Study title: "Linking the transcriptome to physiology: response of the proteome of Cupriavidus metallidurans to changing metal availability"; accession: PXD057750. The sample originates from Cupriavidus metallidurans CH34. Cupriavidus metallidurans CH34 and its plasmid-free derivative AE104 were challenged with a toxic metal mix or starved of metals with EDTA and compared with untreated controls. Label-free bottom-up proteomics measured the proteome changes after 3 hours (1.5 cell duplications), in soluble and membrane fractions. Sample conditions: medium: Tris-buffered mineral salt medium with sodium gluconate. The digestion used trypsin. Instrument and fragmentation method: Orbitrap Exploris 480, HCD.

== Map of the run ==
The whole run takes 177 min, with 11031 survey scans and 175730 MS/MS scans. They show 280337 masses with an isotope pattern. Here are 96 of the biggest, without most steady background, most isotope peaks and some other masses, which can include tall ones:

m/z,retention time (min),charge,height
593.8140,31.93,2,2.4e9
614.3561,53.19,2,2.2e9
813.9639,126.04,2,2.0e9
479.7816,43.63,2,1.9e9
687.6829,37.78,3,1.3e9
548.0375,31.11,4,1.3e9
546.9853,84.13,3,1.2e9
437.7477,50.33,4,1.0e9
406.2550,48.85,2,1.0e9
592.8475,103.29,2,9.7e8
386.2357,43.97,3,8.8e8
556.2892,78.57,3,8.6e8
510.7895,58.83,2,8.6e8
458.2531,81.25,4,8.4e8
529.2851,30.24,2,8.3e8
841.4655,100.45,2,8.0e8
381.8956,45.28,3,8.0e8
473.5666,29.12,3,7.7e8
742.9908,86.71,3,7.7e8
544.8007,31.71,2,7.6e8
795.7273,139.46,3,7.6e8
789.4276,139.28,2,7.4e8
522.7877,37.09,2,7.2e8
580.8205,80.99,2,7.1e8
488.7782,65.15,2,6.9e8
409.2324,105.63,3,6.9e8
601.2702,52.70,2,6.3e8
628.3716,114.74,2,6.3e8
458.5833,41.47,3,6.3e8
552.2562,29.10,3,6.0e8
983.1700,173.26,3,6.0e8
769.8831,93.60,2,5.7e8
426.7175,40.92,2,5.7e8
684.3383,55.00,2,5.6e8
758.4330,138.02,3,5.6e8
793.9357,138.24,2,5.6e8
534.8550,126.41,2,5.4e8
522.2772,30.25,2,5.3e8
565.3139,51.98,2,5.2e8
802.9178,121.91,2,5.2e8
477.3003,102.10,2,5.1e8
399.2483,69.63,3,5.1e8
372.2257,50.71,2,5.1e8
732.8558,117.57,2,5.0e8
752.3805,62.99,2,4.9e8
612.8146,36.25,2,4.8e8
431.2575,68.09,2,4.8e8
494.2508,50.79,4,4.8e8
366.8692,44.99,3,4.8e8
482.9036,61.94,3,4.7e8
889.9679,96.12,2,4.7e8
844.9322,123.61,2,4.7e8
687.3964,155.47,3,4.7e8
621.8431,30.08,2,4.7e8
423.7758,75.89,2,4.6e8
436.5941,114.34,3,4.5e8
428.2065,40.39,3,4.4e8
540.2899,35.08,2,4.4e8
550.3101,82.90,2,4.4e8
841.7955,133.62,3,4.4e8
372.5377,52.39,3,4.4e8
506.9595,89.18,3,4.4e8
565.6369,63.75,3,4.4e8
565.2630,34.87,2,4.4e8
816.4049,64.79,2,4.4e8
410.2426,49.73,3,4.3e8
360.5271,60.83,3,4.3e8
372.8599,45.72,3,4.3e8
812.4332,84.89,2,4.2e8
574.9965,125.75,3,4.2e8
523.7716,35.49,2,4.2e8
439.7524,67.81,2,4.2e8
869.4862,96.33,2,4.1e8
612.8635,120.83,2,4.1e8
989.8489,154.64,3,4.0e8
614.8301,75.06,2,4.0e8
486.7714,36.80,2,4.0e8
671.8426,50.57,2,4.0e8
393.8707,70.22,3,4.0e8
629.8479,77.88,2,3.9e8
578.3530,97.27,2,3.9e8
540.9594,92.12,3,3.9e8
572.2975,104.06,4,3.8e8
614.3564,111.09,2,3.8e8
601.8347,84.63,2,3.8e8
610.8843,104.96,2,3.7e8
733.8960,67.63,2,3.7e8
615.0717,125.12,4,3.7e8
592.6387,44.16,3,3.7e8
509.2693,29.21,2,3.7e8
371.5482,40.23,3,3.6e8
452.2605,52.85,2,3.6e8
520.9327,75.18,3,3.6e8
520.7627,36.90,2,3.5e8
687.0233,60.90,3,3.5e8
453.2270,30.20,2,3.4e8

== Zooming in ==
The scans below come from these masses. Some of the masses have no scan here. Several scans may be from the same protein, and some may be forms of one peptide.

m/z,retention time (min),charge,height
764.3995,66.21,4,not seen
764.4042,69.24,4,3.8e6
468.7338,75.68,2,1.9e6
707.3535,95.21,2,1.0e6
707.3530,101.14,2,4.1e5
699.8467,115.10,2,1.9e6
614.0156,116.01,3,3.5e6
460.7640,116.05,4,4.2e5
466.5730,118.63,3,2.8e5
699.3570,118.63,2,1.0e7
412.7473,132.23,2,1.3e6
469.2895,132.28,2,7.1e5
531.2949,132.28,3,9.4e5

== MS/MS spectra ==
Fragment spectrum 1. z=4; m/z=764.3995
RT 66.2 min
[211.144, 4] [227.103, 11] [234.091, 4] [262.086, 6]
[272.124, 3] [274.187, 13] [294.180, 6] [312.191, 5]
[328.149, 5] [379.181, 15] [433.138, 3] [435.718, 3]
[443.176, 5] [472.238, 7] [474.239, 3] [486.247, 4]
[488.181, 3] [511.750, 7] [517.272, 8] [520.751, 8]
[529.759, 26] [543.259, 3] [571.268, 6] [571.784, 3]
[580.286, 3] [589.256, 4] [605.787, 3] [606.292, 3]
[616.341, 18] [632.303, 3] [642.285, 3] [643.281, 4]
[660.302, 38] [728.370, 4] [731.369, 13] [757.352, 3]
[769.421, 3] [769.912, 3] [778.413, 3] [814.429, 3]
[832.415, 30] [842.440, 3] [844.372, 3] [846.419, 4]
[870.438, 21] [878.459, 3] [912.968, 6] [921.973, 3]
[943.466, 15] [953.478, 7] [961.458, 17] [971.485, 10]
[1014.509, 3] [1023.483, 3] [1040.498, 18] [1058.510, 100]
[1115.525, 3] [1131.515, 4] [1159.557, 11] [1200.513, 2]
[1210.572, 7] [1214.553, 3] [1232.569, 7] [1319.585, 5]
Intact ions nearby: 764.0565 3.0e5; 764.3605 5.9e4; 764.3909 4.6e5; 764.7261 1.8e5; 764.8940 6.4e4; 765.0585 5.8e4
Ion assignments: none
Shortlist: no reliable match

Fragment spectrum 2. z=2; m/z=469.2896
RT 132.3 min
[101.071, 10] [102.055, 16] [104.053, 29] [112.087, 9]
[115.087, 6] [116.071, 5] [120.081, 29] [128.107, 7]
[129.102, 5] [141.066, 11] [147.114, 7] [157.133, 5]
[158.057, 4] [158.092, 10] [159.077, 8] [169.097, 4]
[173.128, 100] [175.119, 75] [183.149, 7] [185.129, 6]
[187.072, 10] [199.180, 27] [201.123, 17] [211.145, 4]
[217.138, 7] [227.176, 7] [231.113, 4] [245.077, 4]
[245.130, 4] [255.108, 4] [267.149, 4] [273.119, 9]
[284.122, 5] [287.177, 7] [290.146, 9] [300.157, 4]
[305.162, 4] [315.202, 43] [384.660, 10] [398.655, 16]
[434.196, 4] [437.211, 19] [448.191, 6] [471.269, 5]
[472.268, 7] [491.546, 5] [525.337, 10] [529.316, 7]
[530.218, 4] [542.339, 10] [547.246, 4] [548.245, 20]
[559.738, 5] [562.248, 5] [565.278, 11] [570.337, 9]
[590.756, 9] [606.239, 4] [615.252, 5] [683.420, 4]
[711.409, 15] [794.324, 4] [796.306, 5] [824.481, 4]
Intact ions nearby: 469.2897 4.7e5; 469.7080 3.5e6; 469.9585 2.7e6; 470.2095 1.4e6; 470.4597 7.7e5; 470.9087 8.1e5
Ion assignments:
147.11,y1 +K
315.20,y3 +PA
525.34,y5 +PI
711.41,y7 +GE
824.48,y8 +L
227.18,b2 +IL
129.10,y1-H2O
201.12,y2-NH3
199.18,a2
102.06,imm. E
Shortlist:
- ILGEPIPAK 98%
From: Phosphoribosylaminoimidazole-succinocarboxamide synthase (purC, Q1LR36)

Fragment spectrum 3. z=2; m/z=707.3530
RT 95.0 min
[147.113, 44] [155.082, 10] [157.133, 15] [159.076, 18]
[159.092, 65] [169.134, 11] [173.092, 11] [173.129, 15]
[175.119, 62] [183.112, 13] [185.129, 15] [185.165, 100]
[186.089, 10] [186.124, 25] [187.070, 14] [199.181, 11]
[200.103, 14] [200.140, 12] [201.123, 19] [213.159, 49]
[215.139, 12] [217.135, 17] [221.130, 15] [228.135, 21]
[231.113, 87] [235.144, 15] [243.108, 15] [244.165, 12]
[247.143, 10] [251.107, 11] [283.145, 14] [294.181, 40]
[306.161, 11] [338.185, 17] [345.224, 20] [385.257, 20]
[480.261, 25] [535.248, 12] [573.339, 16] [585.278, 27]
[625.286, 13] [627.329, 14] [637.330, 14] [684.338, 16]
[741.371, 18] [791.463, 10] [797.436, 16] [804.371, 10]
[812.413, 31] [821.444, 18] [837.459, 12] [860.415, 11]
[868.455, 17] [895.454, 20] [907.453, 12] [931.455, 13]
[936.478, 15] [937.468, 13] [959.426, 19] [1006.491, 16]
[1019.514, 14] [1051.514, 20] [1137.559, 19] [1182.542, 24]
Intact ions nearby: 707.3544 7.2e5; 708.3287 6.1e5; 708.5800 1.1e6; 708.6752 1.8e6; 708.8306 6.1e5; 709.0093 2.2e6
Ion assignments:
147.11,y1 +K
294.18,y2 +F
480.26,y3 +W
627.33,y4 +F
741.37,y5 +N
812.41,y6 +A
959.43,y7 +M[Oxidation]
213.16,b2 +VL
585.28,b5-NH3
185.17,a2
159.09,imm. W
Shortlist:
- VLNQM[Oxidation]ANFWFK 99%
From: Phosphoribosylaminoimidazole-succinocarboxamide synthase (purC, Q1LR36)

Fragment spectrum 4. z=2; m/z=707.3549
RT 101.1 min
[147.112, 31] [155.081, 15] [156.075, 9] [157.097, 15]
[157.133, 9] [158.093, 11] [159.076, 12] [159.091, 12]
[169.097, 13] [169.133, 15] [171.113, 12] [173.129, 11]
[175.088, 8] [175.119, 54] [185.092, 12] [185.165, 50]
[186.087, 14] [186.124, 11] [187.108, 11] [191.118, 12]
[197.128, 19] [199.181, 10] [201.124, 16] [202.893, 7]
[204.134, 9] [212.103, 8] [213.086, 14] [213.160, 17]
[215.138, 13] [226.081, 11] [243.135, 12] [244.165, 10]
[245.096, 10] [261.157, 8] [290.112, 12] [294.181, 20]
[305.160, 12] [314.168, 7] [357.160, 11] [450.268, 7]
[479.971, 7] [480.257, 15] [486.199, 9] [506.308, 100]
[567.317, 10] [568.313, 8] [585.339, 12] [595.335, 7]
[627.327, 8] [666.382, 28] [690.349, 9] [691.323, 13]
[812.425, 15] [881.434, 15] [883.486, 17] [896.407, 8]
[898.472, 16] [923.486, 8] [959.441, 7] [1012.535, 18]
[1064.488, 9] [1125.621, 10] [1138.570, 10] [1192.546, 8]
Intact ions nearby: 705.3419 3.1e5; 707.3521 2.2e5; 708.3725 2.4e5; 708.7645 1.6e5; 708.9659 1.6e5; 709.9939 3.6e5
The same precursor as scan 3, but 6 min later. Shared peaks include scan 3's b2, y1, y2, y3, y4 and y7.
Ion assignments:
147.11,y1 +K
294.18,y2 +F
480.26,y3 +W
627.33,y4 +F
959.44,y7 +M[Oxidation]AN
213.16,b2 +VL
185.17,a2
159.09,imm. W
Shortlist:
- VLNQM[Oxidation]ANFWFK 99%
From: Phosphoribosylaminoimidazole-succinocarboxamide synthase (purC, Q1LR36)

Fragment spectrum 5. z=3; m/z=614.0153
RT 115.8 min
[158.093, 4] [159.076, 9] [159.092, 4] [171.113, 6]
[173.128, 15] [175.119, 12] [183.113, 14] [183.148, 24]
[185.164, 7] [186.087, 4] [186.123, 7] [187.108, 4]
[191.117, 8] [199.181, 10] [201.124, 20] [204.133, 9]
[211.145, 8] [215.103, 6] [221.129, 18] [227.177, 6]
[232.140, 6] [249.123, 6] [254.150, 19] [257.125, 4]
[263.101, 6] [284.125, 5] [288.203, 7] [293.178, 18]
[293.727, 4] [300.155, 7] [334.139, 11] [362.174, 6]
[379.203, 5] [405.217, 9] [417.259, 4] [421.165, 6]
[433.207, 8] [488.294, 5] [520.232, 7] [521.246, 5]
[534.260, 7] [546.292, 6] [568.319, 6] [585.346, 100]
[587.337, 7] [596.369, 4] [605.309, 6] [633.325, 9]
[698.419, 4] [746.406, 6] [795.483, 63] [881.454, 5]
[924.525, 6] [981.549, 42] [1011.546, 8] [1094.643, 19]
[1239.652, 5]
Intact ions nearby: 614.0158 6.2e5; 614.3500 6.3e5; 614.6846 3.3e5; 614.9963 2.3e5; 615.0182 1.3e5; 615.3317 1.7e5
Ion assignments:
175.12,y1 +R
232.14,y2 +G
417.26,y3 +K[Carbamidomethyl]
488.29,y4 +A
585.35,y5 +P
293.18,y5++
795.48,y7 +PI
924.53,y8 +E
981.55,y9 +G
1094.64,y10 +L
201.12,b2 +LS
534.26,b5 +AFD
633.33,b6 +V
746.41,b7 +I
158.09,y1-NH3
568.32,y5-NH3
183.11,b2-H2O
254.15,b3-H2O
173.13,a2
159.08,internal-SA
171.11,internal-LG
183.15,internal-PI-CO
187.11,internal-DV-CO
199.18,internal-IL-CO
211.15,internal-PI
215.10,internal-DV
227.18,internal-IL
263.10,internal-FD
284.13,internal-GEP
300.16,internal-LGE
334.14,internal-AFD
362.17,internal-FDV
433.21,internal-AFDV
Shortlist:
- LSAFDVILGEPIPAK[Carbamidomethyl]GR 90%
From: Phosphoribosylaminoimidazole-succinocarboxamide synthase (purC, Q1LR36)

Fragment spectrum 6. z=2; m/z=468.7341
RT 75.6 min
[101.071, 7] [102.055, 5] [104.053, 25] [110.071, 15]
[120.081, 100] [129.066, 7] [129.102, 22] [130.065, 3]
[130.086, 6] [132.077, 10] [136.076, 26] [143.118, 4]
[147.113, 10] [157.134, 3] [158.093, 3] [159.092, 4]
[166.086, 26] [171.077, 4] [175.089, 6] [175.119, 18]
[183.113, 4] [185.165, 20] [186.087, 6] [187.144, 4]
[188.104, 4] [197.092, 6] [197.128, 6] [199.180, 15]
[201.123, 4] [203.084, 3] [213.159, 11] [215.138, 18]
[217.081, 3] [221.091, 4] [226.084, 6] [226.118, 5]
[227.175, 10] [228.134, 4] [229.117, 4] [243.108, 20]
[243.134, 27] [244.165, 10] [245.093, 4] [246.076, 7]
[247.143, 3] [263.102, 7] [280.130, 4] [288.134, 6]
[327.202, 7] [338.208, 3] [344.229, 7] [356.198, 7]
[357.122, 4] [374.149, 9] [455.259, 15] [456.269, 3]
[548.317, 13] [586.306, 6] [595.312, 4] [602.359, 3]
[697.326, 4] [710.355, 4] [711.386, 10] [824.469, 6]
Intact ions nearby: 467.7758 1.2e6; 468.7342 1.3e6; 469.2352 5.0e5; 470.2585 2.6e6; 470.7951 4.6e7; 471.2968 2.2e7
Ion assignments:
166.09,y1 +F
280.13,y2 +N
213.16,b2 +VL
327.20,b3 +N
455.26,b4 +Q
586.31,b5 +M
263.10,y2-NH3
185.17,a2
374.15,internal-NQM
101.07,imm. Q
104.05,imm. M
120.08,imm. F
Shortlist:
- VLNQMANF 98%
From: Phosphoribosylaminoimidazole-succinocarboxamide synthase (purC, Q1LR36)

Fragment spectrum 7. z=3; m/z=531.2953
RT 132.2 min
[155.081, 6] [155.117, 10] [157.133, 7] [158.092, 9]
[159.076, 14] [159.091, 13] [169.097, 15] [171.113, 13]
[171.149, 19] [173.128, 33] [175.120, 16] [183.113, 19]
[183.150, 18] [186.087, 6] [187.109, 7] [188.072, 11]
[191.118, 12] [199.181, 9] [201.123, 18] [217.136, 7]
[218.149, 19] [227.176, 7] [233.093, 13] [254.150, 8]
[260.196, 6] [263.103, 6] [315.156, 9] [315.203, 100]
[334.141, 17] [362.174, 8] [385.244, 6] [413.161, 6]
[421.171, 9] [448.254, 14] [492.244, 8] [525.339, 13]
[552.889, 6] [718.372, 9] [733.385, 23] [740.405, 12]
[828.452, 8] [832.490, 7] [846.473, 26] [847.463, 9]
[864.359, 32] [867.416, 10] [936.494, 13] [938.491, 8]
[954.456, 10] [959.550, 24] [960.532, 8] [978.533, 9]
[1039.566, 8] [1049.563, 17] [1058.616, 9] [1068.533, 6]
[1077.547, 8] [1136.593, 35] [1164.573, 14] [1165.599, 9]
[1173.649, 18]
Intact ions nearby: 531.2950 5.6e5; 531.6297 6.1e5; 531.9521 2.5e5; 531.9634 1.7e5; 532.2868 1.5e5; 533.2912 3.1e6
Against scan 5, this peptide measures about 248.16 Da lighter. Recurring here: that scan's b2. Shifted by that mass: scan 5's y9 to 733.39 (y7 here), y10 to 846.47 (y8 here).
Ion assignments:
218.15,y2 +AK
315.20,y3 +P
525.34,y5 +PI
733.39,y7 +GE[Cation:Na]
846.47,y8 +L
959.55,y9 +I
1058.62,y10 +V
1173.65,y11 +D
201.12,b2 +LS
828.45,y8-H2O
183.11,b2-H2O
254.15,b3-H2O
173.13,a2
334.14,internal-AFD
421.17,internal-SAFD
Shortlist:
- LSAFDVILGEPIPAK with a sodium ion in place of a proton (+21.982 Da) (unlocalised) 90%
From: Phosphoribosylaminoimidazole-succinocarboxamide synthase (purC, Q1LR36)

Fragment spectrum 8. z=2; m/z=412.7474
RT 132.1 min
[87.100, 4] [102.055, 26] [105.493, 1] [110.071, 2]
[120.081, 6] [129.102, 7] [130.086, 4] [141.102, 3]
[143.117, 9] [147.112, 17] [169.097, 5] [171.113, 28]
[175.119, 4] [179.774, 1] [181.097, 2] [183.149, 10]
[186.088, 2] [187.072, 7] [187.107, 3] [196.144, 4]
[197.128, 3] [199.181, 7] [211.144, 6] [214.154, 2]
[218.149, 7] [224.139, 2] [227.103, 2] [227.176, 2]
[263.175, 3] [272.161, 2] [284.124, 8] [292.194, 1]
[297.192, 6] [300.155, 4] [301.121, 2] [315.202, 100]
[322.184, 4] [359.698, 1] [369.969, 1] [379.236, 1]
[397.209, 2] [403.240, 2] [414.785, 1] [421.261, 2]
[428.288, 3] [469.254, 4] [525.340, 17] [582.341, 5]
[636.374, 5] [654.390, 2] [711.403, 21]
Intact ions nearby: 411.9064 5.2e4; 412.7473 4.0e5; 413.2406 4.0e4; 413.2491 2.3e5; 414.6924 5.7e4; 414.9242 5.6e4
Relative to scan 2, this peptide measures about 113.08 Da lighter. The peaks in common include scan 2's y1, y3, y5 and y7.
Ion assignments:
147.11,y1 +K
218.15,y2 +A
315.20,y3 +P
428.29,y4 +I
525.34,y5 +P
263.18,y5++
711.40,y7 +GE
171.11,b2 +LG
300.16,b3 +E
397.21,b4 +P
129.10,y1-H2O
130.09,y1-NH3
297.19,y3-H2O
636.37,y6-H2O
143.12,a2
272.16,a3
141.10,internal-PA-CO
169.10,internal-PA
183.15,internal-PI-CO
187.07,internal-GE
211.14,internal-PI
227.10,internal-EP
284.12,internal-GEP
379.24,internal-PIPA
102.06,imm. E
Shortlist:
- LGEPIPAK 99%
From: Phosphoribosylaminoimidazole-succinocarboxamide synthase (purC, Q1LR36)

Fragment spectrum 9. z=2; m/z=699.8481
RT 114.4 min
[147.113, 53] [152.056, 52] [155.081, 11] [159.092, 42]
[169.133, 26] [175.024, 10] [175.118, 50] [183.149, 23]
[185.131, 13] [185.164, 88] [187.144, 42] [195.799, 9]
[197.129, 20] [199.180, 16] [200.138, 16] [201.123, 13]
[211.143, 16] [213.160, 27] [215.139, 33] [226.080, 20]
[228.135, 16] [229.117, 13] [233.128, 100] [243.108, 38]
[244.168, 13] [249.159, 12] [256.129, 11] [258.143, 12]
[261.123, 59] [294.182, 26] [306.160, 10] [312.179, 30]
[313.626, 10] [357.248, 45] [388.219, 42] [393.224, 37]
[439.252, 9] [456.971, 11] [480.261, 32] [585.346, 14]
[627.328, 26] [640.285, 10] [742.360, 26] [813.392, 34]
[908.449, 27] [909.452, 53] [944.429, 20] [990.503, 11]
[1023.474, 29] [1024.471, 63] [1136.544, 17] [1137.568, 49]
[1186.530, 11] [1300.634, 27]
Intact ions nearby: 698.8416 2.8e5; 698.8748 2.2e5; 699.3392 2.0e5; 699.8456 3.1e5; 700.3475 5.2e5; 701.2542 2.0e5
Against scan 3, this peptide measures about 15.01 Da lighter. Recurring here: scan 3's b2, y1, y2, y3 and y4. Moved by the same mass: that scan's y7 to 944.43.
Ion assignments:
147.11,y1 +K
294.18,y2 +F
480.26,y3 +W
627.33,y4 +F
742.36,y5 +N[Deamidated]
813.39,y6 +A
944.43,y7 +M
1186.53,y9 +NQ
213.16,b2 +VL
185.16,a2
159.09,imm. W
Shortlist:
- VLNQMAN[Deamidated]FWFK 99%
From: Phosphoribosylaminoimidazole-succinocarboxamide synthase (purC, Q1LR36)

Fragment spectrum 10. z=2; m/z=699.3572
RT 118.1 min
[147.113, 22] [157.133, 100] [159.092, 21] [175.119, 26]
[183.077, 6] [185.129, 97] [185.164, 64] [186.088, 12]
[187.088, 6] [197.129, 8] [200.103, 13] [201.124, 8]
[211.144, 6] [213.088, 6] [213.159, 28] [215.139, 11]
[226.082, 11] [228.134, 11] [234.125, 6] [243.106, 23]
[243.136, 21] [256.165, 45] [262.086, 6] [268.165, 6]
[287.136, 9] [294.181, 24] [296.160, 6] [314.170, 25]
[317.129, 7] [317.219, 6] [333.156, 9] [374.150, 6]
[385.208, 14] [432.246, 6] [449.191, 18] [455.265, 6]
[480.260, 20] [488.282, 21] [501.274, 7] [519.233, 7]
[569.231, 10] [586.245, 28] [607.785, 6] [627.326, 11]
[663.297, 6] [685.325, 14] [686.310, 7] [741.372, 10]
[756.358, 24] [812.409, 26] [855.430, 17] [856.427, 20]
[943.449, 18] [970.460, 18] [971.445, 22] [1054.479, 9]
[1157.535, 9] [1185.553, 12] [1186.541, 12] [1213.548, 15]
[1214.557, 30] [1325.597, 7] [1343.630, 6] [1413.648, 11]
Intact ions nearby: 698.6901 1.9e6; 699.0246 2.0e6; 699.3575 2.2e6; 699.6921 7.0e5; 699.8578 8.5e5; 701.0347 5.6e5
Against scan 9, this peptide measures about 0.98 Da lighter. Shared peaks include scan 9's b2, y1, y2, y3 and y4. Moved by the same mass: scan 9's y5 to 741.37, y6 to 812.41, y7 to 943.45, y9 to 1185.55.
Ion assignments:
147.11,y1 +K
294.18,y2 +F
480.26,y3 +W
627.33,y4 +F
741.37,y5 +N
812.41,y6 +A
943.45,y7 +M
1185.55,y9 +NQ
213.16,b2 +VL
455.27,b4 +NQ
1054.48,y8-NH3
185.16,a2
317.13,internal-MAN
333.16,internal-ANF
374.15,internal-NQM
519.23,internal-ANFW
159.09,imm. W
Shortlist:
- VLNQMANFWFK 99%
From: Phosphoribosylaminoimidazole-succinocarboxamide synthase (purC, Q1LR36)
Further peaks fit a co-eluting peptide: AIALELAAQGWDVAVHC[Carbamidomethyl]NR (3+, m/z 698.69): y1 175.12, b2 185.13, b3 256.17, y3 449.19, y5 685.33, y6 756.36, y7 855.43, y10 1213.55

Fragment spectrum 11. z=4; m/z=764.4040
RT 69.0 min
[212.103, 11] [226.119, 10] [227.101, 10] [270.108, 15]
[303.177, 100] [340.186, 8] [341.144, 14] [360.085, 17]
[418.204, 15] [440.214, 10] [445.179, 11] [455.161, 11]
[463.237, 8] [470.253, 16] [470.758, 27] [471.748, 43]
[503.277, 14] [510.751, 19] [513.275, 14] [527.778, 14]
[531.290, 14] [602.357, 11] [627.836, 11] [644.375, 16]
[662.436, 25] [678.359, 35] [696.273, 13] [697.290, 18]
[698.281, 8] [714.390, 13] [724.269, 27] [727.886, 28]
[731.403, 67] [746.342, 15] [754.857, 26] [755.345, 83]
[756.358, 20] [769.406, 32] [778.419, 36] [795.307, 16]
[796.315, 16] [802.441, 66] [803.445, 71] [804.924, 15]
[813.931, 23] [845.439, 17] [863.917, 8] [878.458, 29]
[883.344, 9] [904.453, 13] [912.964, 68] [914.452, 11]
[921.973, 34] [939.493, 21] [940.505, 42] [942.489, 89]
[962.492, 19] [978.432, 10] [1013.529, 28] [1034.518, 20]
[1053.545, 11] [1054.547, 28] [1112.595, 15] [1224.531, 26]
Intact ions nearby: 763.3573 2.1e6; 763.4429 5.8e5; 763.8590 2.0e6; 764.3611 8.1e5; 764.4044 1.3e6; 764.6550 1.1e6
Ion assignments:
503.28,y4
602.36,y5 +V
731.40,y6 +E
845.44,y7 +N
942.49,y8 +P
471.75,y8++
1013.53,y9 +A
1112.60,y10 +V
914.45,y25+++
662.44,b6
678.36,b12++
727.89,b13++ +V
778.42,b14++ +T
813.93,b15++ +A
878.46,b16++ +E
921.97,b17++ +S
463.24,y8-NH3++
769.41,b14-H2O++
804.92,b15-H2O++
912.96,b17-H2O++
962.49,b18-H2O++
212.10,internal-PN
341.14,internal-PNE
440.21,internal-PNEV
Shortlist:
- KLAHIVPNHETDVTAESVVAPNEVEQVK with an M+1 precursor 99%
From: Phosphoribosylaminoimidazole-succinocarboxamide synthase (purC, Q1LR36)

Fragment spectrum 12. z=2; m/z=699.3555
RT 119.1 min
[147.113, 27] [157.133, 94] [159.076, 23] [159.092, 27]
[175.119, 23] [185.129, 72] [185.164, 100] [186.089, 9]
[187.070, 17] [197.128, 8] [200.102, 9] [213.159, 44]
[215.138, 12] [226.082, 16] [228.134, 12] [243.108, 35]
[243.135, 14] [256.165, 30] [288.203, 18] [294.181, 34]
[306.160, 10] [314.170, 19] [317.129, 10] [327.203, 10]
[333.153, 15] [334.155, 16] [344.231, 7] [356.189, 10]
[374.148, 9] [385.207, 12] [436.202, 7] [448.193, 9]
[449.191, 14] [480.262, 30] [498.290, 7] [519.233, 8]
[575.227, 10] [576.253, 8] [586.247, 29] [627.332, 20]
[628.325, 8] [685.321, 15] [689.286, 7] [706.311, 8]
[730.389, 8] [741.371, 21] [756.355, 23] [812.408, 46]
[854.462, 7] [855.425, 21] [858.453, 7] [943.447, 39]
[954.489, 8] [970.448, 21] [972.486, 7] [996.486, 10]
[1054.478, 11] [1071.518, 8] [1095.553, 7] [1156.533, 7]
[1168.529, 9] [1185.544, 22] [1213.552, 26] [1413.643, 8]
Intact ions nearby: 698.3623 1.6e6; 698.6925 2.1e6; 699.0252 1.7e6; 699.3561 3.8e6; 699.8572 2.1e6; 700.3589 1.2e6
The same precursor as scan 10. Shared peaks include that scan's y1, y2, y3, y4, y5, y6, y7 and y9.
Ion assignments:
147.11,y1 +K
294.18,y2 +F
480.26,y3 +W
627.33,y4 +F
741.37,y5 +N
812.41,y6 +A
943.45,y7 +M
1185.54,y9 +NQ
213.16,b2 +VL
327.20,b3 +N
1054.48,y8-NH3
1168.53,y9-NH3
185.16,a2
317.13,internal-MAN
333.15,internal-ANF
374.15,internal-NQM
519.23,internal-ANFW
159.09,imm. W
Shortlist:
- VLNQMANFWFK 99%
From: Phosphoribosylaminoimidazole-succinocarboxamide synthase (purC, Q1LR36)

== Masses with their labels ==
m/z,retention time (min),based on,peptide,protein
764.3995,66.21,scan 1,unassigned,-
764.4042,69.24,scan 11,KLAHIVPNHETDVTAESVVAPNEVEQVK with an M+1 precursor,purC
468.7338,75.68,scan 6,VLNQMANF,purC
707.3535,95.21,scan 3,VLNQM[Oxidation]ANFWFK,purC
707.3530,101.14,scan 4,VLNQM[Oxidation]ANFWFK,purC
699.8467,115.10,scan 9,VLNQMAN[Deamidated]FWFK,purC
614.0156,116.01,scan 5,LSAFDVILGEPIPAK[Carbamidomethyl]GR,purC
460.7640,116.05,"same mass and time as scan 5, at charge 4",LSAFDVILGEPIPAK[Carbamidomethyl]GR,purC
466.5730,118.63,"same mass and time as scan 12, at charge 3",VLNQMANFWFK,purC
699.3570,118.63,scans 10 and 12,VLNQMANFWFK,purC
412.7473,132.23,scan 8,LGEPIPAK,purC
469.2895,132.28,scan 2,ILGEPIPAK,purC
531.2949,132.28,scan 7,LSAFDVILGEPIPAK + a sodium ion in place of a proton (+21.982 Da) (site open),purC

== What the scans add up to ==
- Scans 2, 3, 4, 5, 6, 7, 8, 9, 10, 11 and 12: 7 peptides of Phosphoribosylaminoimidazole-succinocarboxamide synthase (purC, Q1LR36). These scans cover residues 40-95 of its 302 residues.